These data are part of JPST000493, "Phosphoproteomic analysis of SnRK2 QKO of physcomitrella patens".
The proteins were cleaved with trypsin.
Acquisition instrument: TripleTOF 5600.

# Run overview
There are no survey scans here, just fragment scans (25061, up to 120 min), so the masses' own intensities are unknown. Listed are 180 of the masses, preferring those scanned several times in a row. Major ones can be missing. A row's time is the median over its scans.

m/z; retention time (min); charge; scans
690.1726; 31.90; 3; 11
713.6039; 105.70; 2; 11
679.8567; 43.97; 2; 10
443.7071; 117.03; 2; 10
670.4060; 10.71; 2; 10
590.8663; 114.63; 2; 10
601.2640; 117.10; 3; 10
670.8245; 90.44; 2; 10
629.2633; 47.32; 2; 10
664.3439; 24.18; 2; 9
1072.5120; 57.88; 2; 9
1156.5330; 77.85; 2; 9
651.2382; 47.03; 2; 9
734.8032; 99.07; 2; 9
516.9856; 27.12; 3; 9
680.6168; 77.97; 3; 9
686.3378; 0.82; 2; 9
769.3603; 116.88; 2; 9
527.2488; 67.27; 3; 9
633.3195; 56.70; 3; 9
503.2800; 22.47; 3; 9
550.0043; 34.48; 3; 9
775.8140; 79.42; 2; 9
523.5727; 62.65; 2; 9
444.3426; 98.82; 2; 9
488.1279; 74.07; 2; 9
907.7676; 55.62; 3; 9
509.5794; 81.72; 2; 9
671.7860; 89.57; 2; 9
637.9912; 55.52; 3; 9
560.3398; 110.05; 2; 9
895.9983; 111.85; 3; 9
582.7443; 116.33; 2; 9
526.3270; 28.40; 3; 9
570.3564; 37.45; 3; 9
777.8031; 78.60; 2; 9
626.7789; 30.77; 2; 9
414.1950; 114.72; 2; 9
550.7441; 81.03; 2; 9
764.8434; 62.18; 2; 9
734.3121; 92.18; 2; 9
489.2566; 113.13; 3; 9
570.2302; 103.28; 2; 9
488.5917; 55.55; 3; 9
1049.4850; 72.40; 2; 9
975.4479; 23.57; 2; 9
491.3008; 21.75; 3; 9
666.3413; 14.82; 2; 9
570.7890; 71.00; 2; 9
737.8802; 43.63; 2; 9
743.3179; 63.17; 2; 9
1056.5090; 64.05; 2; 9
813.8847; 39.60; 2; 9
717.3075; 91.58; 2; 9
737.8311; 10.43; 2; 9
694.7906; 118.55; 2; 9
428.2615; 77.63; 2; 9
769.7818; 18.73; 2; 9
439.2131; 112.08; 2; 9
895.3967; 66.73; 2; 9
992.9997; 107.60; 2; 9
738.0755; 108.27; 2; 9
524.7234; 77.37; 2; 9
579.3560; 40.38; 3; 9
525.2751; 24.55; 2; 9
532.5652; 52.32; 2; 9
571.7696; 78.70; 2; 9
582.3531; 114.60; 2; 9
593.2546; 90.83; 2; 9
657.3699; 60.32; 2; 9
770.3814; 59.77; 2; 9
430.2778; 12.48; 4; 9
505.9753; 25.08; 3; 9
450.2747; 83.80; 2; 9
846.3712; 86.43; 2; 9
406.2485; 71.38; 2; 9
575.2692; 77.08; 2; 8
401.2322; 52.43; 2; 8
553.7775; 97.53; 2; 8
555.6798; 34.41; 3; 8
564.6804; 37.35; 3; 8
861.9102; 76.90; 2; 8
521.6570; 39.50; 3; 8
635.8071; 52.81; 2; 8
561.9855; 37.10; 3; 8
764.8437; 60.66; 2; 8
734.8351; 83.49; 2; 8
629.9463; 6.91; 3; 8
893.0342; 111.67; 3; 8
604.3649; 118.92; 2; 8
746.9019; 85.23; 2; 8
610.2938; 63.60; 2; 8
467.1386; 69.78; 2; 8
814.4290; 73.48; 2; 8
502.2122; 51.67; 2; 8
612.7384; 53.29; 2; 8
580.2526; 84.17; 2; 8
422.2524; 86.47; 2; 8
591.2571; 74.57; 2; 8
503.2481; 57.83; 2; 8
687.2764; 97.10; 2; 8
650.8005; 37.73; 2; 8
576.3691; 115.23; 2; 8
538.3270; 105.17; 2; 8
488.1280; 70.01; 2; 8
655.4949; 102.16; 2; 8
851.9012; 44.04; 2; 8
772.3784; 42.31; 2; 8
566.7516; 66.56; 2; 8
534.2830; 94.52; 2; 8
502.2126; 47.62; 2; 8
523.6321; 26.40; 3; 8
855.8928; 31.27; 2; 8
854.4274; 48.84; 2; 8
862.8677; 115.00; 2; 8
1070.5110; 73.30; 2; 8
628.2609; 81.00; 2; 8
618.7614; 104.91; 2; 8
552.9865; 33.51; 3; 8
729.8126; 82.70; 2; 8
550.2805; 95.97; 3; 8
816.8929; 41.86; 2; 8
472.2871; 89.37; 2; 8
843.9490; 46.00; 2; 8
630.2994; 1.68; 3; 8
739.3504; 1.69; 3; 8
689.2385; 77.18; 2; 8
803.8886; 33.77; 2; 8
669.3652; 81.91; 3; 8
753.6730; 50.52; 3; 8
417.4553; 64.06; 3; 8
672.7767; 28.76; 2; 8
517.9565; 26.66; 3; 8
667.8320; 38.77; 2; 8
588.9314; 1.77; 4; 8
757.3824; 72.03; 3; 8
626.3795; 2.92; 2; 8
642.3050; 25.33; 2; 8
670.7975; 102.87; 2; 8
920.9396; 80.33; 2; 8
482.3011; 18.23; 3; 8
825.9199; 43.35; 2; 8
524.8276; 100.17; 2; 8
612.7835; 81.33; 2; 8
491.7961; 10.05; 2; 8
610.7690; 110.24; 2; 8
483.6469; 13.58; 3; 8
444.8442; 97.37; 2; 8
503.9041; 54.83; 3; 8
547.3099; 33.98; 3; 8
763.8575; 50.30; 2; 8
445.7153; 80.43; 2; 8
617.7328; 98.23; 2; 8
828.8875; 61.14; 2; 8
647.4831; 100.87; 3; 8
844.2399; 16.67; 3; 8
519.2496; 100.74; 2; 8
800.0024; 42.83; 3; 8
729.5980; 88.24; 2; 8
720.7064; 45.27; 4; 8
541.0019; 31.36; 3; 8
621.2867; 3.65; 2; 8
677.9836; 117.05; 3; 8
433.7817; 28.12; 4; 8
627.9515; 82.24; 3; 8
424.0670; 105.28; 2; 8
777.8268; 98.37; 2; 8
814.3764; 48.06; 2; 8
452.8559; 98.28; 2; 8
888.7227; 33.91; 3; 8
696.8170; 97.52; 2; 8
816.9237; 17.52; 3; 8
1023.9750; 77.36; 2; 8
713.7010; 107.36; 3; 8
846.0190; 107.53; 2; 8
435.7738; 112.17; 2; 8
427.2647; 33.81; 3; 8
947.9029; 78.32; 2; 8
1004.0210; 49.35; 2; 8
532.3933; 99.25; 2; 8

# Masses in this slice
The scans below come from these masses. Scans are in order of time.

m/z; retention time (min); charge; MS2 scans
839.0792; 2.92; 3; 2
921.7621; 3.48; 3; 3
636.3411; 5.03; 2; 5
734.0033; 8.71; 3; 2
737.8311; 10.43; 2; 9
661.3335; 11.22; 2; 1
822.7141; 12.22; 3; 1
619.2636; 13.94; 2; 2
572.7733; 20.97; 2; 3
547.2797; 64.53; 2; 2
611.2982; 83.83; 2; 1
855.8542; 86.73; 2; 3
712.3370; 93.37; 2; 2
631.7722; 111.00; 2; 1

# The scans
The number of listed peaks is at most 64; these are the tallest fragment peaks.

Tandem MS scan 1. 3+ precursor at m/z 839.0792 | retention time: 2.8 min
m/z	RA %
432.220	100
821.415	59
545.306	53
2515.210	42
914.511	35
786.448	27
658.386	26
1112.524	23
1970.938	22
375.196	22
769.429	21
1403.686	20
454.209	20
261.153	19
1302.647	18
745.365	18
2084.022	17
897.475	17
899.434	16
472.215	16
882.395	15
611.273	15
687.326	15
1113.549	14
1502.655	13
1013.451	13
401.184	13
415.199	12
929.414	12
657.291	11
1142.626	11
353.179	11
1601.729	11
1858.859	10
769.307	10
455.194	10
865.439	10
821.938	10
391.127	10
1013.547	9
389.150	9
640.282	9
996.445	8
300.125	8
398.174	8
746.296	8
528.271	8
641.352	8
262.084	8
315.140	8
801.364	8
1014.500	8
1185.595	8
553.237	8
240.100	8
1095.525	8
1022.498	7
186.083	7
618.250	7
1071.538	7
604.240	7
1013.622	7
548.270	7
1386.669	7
First choice: GQNTAGQEINVTC(+57.02)EVQQLLGNNK (near certain)
Assigned peaks: 261.153 is y2, 262.084 is internal TC(+57.02), 300.125 is b3, 375.196 is y3, 389.150 is internal C(+57.02)EV, 391.127 is internal TC(+57.02)E, 401.184 is b4, 415.199 is y4-NH3, 432.220 is y4, 454.209 is b5-H2O, 455.194 is b5-NH3, 472.215 is b5, 528.271 is y5-NH3, 545.306 is y5, 641.352 is y6-NH3, 657.291 is b7, 658.386 is y6, 769.307 is b8-NH3, 769.429 is y7-NH3, 786.448 is y7, 865.439 is y15++, 882.395 is b9-NH3, 897.475 is y8-NH3, 899.434 is b9, 914.511 is y8, 996.445 is b10-NH3, 1013.451 is b10, 1022.498 is y18++, 1095.525 is b11-NH3, 1112.524 is b11, 1142.626 is y10, 1302.647 is y11, 1386.669 is y12-NH3, 1403.686 is y12, 1502.655 is b14, 1601.729 is b15, 1970.938 is b18, 2084.022 is b19, 2515.210 is precursor

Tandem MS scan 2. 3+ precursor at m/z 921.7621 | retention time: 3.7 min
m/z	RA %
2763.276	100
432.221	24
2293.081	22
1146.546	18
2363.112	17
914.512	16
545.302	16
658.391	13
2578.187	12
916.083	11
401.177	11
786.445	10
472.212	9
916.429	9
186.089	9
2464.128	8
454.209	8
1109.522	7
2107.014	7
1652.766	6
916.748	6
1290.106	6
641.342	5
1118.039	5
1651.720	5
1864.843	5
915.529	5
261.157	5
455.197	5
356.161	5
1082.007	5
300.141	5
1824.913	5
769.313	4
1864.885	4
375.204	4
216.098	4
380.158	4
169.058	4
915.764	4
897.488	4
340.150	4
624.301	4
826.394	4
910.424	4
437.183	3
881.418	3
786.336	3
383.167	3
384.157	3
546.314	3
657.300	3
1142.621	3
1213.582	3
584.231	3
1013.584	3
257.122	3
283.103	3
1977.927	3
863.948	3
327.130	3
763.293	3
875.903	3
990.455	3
Against scan 1, this peptide measures about 248.05 Da heavier. The peaks in common include scan 1's y2, y3, y4, y5, y6, y7, y8 and y10. Shifted by that mass, divided by the ion's charge: that scan's y12 to 1651.720, y18++ to 1146.546.
First choice: GQNTAGQEINVTC(+305.07)EVQQLLGNNK (very likely)
Assigned peaks: 169.058 is b2-NH3, 186.089 is b2, 216.098 is internal NT, 257.122 is internal QQ, 261.157 is y2, 283.103 is b3-NH3, 375.204 is y3, 383.167 is b4-H2O, 384.157 is b4-NH3, 401.177 is b4, 432.221 is y4, 454.209 is b5-H2O, 455.197 is b5-NH3, 472.212 is b5, 545.302 is y5, 657.300 is b7, 658.391 is y6, 769.313 is b8-NH3, 786.336 is b8, 786.445 is y7, 875.903 is y13++, 881.418 is b9-H2O, 897.488 is y8-NH3, 914.512 is y8, 915.764 is precursor-H2O+++, 916.083 is precursor-NH3+++, 1013.584 is y9, 1109.522 is y17-NH3++, 1118.039 is y17++, 1142.621 is y10, 1146.546 is y18++, 1213.582 is b12, 1651.720 is y12, 1864.843 is y14, 1977.927 is y15, 2107.014 is y16, 2363.112 is y19, 2464.128 is y20, 2578.187 is y21, 2763.276 is precursor

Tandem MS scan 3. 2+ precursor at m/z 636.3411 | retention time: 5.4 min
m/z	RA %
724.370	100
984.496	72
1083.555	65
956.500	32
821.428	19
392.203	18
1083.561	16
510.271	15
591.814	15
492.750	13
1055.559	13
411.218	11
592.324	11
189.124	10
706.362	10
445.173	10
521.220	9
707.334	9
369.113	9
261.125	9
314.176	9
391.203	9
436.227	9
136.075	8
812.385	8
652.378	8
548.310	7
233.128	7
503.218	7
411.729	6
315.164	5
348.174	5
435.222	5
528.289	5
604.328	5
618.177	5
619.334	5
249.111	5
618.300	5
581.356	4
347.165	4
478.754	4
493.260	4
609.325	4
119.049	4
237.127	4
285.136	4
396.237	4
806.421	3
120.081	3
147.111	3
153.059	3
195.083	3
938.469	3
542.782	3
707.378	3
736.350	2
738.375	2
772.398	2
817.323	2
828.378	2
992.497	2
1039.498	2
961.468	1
First choice: RPAANVDPYVVA (near certain)
Assigned peaks: 136.075 is imm Y, 189.124 is y2, 233.128 is internal PY-CO, 261.125 is internal PY, 396.237 is b4, 411.218 is b8++, 492.750 is b9++, 548.310 is y5, 591.814 is b11++, 592.324 is b6-NH3, 706.362 is b7-H2O, 724.370 is b7, 821.428 is b8, 956.500 is a9, 984.496 is b9, 1083.561 is b10

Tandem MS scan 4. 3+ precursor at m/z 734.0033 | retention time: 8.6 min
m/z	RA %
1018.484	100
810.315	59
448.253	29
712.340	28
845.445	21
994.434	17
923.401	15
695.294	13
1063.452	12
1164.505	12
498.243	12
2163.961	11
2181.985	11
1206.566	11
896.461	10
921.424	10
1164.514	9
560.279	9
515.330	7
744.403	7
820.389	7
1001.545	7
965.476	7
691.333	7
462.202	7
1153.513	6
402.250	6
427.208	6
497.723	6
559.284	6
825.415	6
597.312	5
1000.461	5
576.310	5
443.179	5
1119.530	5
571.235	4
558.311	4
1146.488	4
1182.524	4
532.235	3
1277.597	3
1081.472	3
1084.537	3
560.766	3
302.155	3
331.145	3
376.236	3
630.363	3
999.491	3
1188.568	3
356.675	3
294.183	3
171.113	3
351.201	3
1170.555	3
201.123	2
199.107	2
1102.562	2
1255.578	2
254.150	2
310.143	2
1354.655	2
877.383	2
First choice: RSNS(+79.97)AVDIASTPTEDQPGFK (toss-up); or RS(+79.97)NSAVDIASTPTEDQPGFK (toss-up)
The peaks do not settle the modification site.
Assigned peaks for the first candidate: 171.113 is internal AV, 199.107 is internal TP, 294.183 is y2, 351.201 is y3, 356.675 is b7-H3PO4++, 427.208 is b4-H3PO4, 443.179 is internal PTED, 448.253 is y4, 462.202 is b8++, 497.723 is b9++, 498.243 is b5-H3PO4, 532.235 is b10-H2O++, 559.284 is y5-NH3, 560.279 is y10++, 571.235 is internal PTEDQ, 576.310 is y5, 597.312 is b6-H3PO4, 691.333 is y6, 695.294 is b6, 712.340 is b7-H3PO4, 810.315 is b7, 820.389 is y7, 825.415 is b8-H3PO4, 896.461 is b9-H3PO4, 921.424 is y8, 923.401 is b8, 994.434 is b9, 1000.461 is y9-H2O, 1018.484 is y9, 1063.452 is b10-H2O, 1081.472 is b10, 1084.537 is b11-H3PO4, 1119.530 is y10, 1164.505 is b11-H2O, 1182.524 is b11, 1188.568 is y11-H2O, 1206.566 is y11, 1277.597 is y12

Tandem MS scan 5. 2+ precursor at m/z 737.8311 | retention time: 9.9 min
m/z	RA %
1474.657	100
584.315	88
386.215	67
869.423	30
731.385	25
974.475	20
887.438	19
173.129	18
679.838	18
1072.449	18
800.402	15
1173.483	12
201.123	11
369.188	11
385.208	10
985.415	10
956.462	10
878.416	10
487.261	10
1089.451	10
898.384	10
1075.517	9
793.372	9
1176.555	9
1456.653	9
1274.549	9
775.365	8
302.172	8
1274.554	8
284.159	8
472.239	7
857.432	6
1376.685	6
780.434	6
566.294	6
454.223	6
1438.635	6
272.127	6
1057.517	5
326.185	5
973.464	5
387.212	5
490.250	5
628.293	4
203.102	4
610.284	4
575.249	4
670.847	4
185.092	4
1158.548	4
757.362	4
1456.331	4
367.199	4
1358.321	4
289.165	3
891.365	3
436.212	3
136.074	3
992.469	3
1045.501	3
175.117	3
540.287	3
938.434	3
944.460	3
First choice: SLTTSSS(+79.97)FPTPGGR (near certain)
Assigned peaks: 173.129 is a2, 175.117 is y1, 185.092 is internal TT-H2O, 201.123 is b2, 203.102 is internal TT, 284.159 is b3-H2O, 289.165 is y3, 302.172 is b3, 369.188 is y4-NH3, 385.208 is b4-H2O, 386.215 is y4, 472.239 is b5-H2O, 487.261 is y5, 490.250 is b5, 584.315 is y6, 731.385 is y7, 793.372 is b8-H3PO4, 800.402 is y8-H3PO4, 887.438 is y9-H3PO4, 898.384 is y8, 974.475 is y10-H3PO4, 985.415 is y9, 1072.449 is y10, 1075.517 is y11-H3PO4, 1089.451 is b10, 1173.483 is y11, 1176.555 is y12-H3PO4, 1274.549 is y12, 1474.657 is precursor

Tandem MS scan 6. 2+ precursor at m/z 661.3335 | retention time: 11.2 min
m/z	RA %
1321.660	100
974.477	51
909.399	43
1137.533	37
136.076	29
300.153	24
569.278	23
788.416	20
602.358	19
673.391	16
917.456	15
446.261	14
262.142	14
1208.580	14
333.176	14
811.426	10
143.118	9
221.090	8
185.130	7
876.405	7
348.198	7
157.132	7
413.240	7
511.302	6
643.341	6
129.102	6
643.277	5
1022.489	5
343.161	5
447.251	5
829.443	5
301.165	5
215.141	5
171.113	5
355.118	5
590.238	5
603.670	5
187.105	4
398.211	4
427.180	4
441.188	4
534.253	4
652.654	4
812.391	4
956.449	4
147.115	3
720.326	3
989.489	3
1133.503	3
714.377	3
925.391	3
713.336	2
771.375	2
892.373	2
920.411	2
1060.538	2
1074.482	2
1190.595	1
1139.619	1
First choice: LAYGEDAGVLADK (near certain)
Assigned peaks: 129.102 is y1-H2O, 136.076 is imm Y, 147.115 is y1, 157.132 is a2, 185.130 is b2, 262.142 is y2, 300.153 is internal LAD, 333.176 is y3, 343.161 is internal DAGV, 348.198 is b3, 446.261 is y4, 534.253 is b5, 569.278 is y11++, 602.358 is y6, 673.391 is y7, 720.326 is b7, 771.375 is y8-NH3, 788.416 is y8, 876.405 is b9, 917.456 is y9, 974.477 is y10, 989.489 is b10, 1060.538 is b11, 1137.533 is y11, 1208.580 is y12, 1321.660 is precursor

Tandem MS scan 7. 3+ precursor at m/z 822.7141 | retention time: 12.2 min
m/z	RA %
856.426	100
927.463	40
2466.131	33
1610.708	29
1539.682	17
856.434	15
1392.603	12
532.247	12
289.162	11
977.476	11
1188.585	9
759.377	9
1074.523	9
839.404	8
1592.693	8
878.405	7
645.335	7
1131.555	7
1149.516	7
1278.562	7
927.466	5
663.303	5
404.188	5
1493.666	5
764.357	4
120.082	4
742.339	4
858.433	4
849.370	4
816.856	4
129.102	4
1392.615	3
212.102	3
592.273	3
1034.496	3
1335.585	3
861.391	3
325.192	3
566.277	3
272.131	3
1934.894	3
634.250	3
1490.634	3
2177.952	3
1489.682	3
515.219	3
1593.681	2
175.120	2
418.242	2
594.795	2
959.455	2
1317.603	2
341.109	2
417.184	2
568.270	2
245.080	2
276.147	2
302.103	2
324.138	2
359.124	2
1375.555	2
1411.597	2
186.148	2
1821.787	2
First choice: KYGQDATNVGDEGGFAPNIQDNR (near certain)
Assigned peaks: 120.082 is imm F, 175.120 is y1, 212.102 is internal PN, 272.131 is y2-NH3, 289.162 is y2, 404.188 is y3, 515.219 is y4-NH3, 532.247 is y4, 566.277 is y10++, 568.270 is internal PNIQD, 592.273 is b5, 594.795 is y11++, 645.335 is y5, 663.303 is b6, 742.339 is y6-NH3, 759.377 is y6, 764.357 is b7, 839.404 is y7-NH3, 856.426 is y7, 878.405 is b8, 927.463 is y8, 959.455 is b9-H2O, 977.476 is b9, 1034.496 is b10, 1074.523 is y9, 1131.555 is y10, 1149.516 is b11, 1188.585 is y11, 1278.562 is b12, 1317.603 is y12, 1335.585 is b13, 1375.555 is b14-NH3, 1392.603 is b14, 1489.682 is y14, 1539.682 is b15, 1592.693 is b16-H2O, 1593.681 is b16-NH3, 1610.708 is b16, 1821.787 is b18, 1934.894 is b19, 2177.952 is b21, 2466.131 is precursor

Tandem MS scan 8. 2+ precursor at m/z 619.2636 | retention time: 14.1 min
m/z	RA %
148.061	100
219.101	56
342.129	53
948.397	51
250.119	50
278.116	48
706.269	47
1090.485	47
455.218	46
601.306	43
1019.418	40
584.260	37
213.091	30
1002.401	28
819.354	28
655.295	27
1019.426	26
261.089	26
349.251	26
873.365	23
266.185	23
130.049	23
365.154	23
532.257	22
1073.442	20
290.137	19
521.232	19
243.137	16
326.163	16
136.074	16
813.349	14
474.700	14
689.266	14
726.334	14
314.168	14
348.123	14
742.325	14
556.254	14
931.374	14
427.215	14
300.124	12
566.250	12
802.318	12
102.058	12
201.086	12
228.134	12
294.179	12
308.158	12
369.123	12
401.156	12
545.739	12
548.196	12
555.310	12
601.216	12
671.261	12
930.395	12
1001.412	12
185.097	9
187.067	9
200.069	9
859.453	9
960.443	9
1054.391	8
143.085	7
First choice: NYSPDELEAAE (near certain)
Assigned peaks: 130.049 is y1-H2O, 136.074 is imm Y, 148.061 is y1, 201.086 is y2-H2O, 219.101 is y2, 250.119 is a2, 261.089 is b2-NH3, 278.116 is b2, 290.137 is y3, 342.129 is internal PDE, 348.123 is b3-NH3, 455.218 is internal PDEL, 532.257 is y5, 584.260 is internal PDELE, 655.295 is internal PDELEA, 706.269 is b6, 802.318 is b7-NH3, 819.354 is b7, 930.395 is b8-H2O, 931.374 is b8-NH3, 948.397 is b8, 1001.412 is b9-H2O, 1002.401 is b9-NH3, 1019.426 is b9, 1073.442 is b10-NH3, 1090.485 is b10

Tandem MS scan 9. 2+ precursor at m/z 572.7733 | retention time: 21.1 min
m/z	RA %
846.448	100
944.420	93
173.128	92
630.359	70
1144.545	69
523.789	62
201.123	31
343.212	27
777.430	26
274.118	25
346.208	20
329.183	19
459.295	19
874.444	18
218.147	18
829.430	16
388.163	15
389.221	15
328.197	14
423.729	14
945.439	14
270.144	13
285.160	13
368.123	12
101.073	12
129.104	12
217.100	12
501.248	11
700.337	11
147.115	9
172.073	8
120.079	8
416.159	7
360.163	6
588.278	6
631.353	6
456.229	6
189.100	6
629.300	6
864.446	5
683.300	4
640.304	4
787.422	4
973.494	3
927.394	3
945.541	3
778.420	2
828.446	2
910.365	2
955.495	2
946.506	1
First choice: TVS(+79.97)FGNLQAK (near certain)
Assigned peaks: 120.079 is imm F, 129.104 is y1-H2O, 147.115 is y1, 172.073 is internal GN, 173.128 is a2, 201.123 is b2, 218.147 is y2, 270.144 is b3-H3PO4, 328.197 is y3-H2O, 329.183 is y3-NH3, 346.208 is y3, 368.123 is b3, 389.221 is y7++, 423.729 is y8-H3PO4++, 459.295 is y4, 523.789 is precursor-H3PO4++, 588.278 is b6-H3PO4, 630.359 is y6, 777.430 is y7, 829.430 is b8-H3PO4, 846.448 is y8-H3PO4, 910.365 is b8-NH3, 927.394 is b8, 944.420 is y8, 1144.545 is precursor

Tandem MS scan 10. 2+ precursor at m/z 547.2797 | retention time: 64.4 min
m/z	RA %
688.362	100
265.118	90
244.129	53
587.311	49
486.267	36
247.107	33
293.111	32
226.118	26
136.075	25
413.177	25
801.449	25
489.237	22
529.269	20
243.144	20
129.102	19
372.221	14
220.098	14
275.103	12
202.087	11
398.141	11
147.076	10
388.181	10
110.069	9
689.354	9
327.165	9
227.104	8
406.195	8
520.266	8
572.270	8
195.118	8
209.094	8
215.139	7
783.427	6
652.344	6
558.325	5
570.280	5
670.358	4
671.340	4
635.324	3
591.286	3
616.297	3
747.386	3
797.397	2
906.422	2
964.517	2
First choice: EYLTTNKPQ (near certain)
Assigned peaks: 136.075 is imm Y, 147.076 is y1, 215.139 is internal LT, 226.118 is y2-H2O, 227.104 is y2-NH3, 243.144 is internal NK, 244.129 is y2, 265.118 is a2, 275.103 is b2-H2O, 293.111 is b2, 372.221 is y3, 388.181 is b3-H2O, 406.195 is b3, 486.267 is y4, 489.237 is b4-H2O, 570.280 is y5-NH3, 587.311 is y5, 670.358 is y6-H2O, 671.340 is y6-NH3, 688.362 is y6, 783.427 is y7-H2O, 801.449 is y7, 964.517 is y8

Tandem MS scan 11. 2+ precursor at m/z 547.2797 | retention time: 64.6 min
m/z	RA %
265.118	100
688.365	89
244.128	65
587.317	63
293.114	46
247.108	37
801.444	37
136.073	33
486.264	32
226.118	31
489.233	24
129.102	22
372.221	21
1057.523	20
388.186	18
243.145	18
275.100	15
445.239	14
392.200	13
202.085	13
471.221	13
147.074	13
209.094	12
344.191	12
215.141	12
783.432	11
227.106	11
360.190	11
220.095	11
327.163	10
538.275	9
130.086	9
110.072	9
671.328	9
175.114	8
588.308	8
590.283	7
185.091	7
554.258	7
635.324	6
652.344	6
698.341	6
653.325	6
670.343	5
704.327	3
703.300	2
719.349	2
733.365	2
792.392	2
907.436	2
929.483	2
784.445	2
The same precursor as scan 10 and at about the same time. The peaks in common include scan 10's b2, y1, y2, y3, y4, y5, y6 and y7.
First choice: EYLTTNKPQ (near certain)
Assigned peaks: 136.073 is imm Y, 147.074 is y1, 226.118 is y2-H2O, 227.106 is y2-NH3, 243.145 is internal NK, 244.128 is y2, 265.118 is a2, 275.100 is b2-H2O, 293.114 is b2, 344.191 is internal TNK, 372.221 is y3, 388.186 is b3-H2O, 445.239 is internal TTNK, 486.264 is y4, 489.233 is b4-H2O, 538.275 is precursor-H2O++, 587.317 is y5, 590.283 is b5-H2O, 670.343 is y6-H2O, 671.328 is y6-NH3, 688.365 is y6, 704.327 is b6-H2O, 783.432 is y7-H2O, 801.444 is y7, 929.483 is b8-H2O

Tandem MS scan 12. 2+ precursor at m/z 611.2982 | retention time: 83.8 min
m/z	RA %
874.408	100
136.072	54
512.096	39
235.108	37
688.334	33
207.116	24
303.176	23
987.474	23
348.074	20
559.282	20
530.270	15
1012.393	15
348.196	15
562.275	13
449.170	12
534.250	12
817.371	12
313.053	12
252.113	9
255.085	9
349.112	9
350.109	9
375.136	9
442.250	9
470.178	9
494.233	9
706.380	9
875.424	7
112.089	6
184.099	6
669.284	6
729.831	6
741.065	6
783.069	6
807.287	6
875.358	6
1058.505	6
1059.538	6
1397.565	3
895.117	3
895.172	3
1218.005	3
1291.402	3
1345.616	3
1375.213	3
First choice: YALGEENAAQR (near certain)
Assigned peaks: 207.116 is a2, 235.108 is b2, 303.176 is y2, 348.196 is b3, 534.250 is b5, 688.334 is y6, 817.371 is y7, 874.408 is y8, 987.474 is y9, 1058.505 is y10

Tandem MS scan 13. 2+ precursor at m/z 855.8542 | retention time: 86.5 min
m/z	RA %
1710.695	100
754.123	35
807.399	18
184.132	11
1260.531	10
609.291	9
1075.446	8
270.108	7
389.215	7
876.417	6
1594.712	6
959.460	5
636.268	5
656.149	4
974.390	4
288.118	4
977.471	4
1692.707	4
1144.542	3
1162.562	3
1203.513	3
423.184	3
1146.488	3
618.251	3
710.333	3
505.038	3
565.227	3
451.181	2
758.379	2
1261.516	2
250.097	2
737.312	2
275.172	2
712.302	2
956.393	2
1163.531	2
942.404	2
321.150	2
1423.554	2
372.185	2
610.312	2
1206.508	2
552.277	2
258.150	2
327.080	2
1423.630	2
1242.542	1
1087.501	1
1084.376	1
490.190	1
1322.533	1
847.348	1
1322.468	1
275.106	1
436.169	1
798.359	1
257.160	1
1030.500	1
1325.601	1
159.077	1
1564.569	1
First choice: ASEYGGATS(+79.97)PTGYNQK (near certain)
Assigned peaks: 159.077 is b2, 257.160 is y2-H2O, 258.150 is y2-NH3, 270.108 is b3-H2O, 275.172 is y2, 288.118 is b3, 372.185 is y3-NH3, 389.215 is y3, 423.184 is a4, 451.181 is b4, 490.190 is b5-H2O, 552.277 is y4, 565.227 is b6, 609.291 is y5, 618.251 is b7-H2O, 636.268 is b7, 710.333 is y6, 712.302 is y13++, 737.312 is b8, 807.399 is y7, 847.348 is precursor-NH3++, 876.417 is y8-H3PO4, 956.393 is y8-H2O, 974.390 is y8, 977.471 is y9-H3PO4, 1075.446 is y9, 1146.488 is y10, 1162.562 is y12-H3PO4, 1203.513 is y11, 1260.531 is y12, 1322.468 is b13, 1325.601 is y13-H3PO4, 1564.569 is b15, 1710.695 is precursor

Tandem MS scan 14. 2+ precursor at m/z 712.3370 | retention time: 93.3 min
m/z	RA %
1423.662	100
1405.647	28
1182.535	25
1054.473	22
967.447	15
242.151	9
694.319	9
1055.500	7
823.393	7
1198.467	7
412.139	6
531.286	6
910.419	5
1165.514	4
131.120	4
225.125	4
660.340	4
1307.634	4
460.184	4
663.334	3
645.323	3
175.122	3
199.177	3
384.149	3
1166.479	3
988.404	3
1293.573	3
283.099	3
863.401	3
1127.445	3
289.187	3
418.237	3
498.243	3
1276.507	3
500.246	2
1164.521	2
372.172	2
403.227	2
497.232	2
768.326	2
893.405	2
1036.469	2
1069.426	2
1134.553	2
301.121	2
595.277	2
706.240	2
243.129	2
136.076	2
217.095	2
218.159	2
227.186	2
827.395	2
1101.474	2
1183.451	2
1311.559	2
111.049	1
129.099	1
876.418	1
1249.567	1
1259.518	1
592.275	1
First choice: LQQSGSYEQLDR (very likely)
Assigned peaks: 136.076 is imm Y, 175.122 is y1, 225.125 is b2-NH3, 242.151 is b2, 403.227 is y3, 497.232 is b5-NH3, 531.286 is y4, 660.340 is y5, 823.393 is y6, 893.405 is b8, 910.419 is y7, 967.447 is y8, 1036.469 is y9-H2O, 1054.473 is y9, 1134.553 is b10, 1164.521 is y10-H2O, 1165.514 is y10-NH3, 1182.535 is y10, 1249.567 is b11, 1293.573 is y11-NH3

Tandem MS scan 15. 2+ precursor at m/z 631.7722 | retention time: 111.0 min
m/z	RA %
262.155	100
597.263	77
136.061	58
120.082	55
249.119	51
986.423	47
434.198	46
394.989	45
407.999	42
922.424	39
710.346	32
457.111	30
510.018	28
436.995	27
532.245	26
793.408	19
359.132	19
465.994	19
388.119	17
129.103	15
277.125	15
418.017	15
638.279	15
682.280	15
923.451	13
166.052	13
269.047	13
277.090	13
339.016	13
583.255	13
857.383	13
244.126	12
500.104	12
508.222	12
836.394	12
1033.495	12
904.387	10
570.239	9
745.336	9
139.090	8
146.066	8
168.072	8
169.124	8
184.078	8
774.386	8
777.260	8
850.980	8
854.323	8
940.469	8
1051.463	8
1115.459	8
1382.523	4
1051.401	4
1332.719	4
First choice: FEEM(+15.99)LYGDSR (near certain)
Assigned peaks: 120.082 is imm F, 249.119 is a2, 262.155 is y2, 434.198 is y4, 597.263 is y5, 710.346 is y6, 857.383 is y7, 922.424 is y8-CH4SO, 986.423 is y8, 1051.463 is y9-CH4SO, 1115.459 is y9

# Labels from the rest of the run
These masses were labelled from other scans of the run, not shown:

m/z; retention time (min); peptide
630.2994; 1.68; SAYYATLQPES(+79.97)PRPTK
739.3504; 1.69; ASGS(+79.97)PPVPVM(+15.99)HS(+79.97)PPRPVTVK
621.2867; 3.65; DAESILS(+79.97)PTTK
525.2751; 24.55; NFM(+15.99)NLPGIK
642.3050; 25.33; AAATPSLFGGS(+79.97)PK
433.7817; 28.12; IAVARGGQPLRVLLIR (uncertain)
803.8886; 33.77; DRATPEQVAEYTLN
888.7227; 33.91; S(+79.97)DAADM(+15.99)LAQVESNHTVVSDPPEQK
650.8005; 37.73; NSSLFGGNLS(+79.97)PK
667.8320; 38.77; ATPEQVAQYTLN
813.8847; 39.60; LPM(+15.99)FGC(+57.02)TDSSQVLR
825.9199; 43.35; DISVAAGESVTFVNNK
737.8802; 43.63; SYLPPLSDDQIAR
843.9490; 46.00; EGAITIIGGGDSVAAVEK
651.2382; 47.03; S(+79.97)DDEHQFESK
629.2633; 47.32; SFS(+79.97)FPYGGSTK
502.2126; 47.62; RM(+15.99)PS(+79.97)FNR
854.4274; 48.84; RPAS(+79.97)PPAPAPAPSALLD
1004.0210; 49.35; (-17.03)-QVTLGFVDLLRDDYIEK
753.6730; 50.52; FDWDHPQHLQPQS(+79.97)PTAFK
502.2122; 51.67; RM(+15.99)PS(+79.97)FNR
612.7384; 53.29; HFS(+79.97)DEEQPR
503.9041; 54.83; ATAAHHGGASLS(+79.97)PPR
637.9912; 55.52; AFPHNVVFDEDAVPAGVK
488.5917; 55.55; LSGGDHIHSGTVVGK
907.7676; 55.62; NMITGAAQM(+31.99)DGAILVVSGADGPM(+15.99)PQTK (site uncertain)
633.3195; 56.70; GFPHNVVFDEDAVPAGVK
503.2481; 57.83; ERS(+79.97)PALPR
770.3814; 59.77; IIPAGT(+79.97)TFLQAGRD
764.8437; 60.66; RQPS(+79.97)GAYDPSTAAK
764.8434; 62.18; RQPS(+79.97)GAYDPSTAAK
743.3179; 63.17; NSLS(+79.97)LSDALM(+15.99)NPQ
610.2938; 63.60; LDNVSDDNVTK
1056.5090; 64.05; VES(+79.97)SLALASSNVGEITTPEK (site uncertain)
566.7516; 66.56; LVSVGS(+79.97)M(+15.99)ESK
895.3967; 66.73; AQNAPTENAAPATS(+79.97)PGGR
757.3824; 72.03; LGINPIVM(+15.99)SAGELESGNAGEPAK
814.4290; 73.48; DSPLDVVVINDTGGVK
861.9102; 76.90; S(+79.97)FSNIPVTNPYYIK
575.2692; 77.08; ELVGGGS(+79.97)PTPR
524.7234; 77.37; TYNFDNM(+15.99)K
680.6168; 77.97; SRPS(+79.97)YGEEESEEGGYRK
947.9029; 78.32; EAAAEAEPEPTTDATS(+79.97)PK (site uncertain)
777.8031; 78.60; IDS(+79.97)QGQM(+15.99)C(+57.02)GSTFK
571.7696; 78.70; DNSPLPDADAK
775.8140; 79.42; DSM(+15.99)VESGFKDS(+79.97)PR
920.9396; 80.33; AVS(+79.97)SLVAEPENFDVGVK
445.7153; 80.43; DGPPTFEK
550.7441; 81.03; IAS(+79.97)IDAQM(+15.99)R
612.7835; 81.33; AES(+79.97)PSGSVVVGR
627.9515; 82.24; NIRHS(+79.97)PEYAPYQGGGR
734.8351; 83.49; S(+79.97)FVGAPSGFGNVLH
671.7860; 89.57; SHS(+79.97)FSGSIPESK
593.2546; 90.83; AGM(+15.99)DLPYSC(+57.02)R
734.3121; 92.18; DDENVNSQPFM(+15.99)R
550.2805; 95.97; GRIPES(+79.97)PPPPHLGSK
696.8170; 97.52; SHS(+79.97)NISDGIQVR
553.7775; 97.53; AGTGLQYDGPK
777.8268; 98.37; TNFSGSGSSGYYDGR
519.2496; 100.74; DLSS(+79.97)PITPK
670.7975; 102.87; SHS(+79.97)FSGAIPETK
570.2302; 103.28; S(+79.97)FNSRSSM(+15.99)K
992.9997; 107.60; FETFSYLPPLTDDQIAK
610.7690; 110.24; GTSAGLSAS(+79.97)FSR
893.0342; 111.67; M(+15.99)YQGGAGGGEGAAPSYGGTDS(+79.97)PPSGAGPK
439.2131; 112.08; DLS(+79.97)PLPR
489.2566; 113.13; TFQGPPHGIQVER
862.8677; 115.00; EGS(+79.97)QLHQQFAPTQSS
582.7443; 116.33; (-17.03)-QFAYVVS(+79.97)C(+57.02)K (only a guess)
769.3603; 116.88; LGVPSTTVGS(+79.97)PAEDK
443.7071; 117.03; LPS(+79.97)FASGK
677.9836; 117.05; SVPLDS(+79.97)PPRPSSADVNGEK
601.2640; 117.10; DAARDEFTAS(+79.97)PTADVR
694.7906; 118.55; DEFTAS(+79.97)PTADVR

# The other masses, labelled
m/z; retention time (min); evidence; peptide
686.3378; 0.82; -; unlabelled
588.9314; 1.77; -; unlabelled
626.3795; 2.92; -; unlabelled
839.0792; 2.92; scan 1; GQNTAGQEINVTC(+57.02)EVQQLLGNNK
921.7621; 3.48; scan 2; GQNTAGQEINVTC(+305.07)EVQQLLGNNK
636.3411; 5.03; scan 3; RPAANVDPYVVA
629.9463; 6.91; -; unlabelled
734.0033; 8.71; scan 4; RSNS(+79.97)AVDIASTPTEDQPGFK (site uncertain)
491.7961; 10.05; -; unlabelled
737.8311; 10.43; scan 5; SLTTSSS(+79.97)FPTPGGR
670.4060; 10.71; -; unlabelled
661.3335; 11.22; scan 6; LAYGEDAGVLADK
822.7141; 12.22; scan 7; KYGQDATNVGDEGGFAPNIQDNR
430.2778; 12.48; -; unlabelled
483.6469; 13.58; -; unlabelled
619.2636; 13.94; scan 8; NYSPDELEAAE
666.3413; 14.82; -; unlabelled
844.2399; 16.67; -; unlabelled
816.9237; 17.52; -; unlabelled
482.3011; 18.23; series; likely a PEG-type polymer or detergent, in a series with steps of C2H4O
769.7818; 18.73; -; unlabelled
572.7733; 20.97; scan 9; TVS(+79.97)FGNLQAK
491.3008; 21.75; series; likely a PEG-type polymer or detergent, in a series with steps of C2H4O
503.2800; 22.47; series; likely a PEG-type polymer or detergent, in a series with steps of C2H4O
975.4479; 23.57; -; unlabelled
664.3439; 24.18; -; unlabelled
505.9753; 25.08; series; likely a PEG-type polymer or detergent, in a series with steps of C2H4O
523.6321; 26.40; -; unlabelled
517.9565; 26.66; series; likely a PEG-type polymer or detergent, in a series with steps of C2H4O
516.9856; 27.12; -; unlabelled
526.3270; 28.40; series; likely a PEG-type polymer or detergent, in a series with steps of C2H4O
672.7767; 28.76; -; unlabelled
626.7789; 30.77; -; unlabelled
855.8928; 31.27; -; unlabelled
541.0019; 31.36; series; likely a PEG-type polymer or detergent, in a series with steps of C2H4O
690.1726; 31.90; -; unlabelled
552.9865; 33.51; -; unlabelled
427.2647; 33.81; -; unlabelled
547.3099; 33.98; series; likely a PEG-type polymer or detergent, in a series with steps of C2H4O
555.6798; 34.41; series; likely a PEG-type polymer or detergent, in a series with steps of C2H4O
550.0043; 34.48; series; likely a PEG-type polymer or detergent, in a series with steps of C2H4O
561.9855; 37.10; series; likely a PEG-type polymer or detergent, in a series with steps of C2H4O
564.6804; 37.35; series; likely a PEG-type polymer or detergent, in a series with steps of C2H4O
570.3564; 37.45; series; likely a PEG-type polymer or detergent, in a series with steps of C2H4O
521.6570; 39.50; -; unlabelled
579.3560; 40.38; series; likely a PEG-type polymer or detergent, in a series with steps of C2H4O
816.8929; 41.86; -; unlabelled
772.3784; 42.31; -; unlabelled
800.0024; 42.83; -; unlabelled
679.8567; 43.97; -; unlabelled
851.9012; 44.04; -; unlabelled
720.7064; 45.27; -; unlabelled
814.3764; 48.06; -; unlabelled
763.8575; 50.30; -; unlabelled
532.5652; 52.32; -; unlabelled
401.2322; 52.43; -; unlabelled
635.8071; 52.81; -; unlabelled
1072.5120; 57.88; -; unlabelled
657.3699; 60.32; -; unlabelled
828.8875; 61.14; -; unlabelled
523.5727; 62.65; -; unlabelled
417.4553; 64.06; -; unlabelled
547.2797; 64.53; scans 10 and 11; EYLTTNKPQ
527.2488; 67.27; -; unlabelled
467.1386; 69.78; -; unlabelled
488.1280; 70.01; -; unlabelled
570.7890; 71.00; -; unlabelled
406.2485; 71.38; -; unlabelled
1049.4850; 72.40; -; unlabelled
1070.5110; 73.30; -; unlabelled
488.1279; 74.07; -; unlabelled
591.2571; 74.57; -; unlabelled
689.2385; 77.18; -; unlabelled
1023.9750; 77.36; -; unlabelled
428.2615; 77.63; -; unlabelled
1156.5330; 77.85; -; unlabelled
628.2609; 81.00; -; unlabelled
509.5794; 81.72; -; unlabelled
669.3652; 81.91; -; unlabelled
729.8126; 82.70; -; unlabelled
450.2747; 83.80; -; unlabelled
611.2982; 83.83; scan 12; YALGEENAAQR
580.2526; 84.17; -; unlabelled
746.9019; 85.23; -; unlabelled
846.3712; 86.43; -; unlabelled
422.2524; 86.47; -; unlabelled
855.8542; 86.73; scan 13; ASEYGGATS(+79.97)PTGYNQK
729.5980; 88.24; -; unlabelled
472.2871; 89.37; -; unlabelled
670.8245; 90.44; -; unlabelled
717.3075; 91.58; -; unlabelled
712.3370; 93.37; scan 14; LQQSGSYEQLDR
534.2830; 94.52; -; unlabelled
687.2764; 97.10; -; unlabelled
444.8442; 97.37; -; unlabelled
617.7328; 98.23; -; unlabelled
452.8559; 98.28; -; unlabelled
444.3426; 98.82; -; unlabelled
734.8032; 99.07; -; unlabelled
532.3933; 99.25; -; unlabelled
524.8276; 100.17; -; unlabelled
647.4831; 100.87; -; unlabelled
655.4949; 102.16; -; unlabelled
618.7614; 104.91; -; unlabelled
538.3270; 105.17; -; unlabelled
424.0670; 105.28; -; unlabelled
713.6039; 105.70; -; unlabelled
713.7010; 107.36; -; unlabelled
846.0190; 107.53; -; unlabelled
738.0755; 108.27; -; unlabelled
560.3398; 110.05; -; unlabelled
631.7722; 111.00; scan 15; FEEM(+15.99)LYGDSR
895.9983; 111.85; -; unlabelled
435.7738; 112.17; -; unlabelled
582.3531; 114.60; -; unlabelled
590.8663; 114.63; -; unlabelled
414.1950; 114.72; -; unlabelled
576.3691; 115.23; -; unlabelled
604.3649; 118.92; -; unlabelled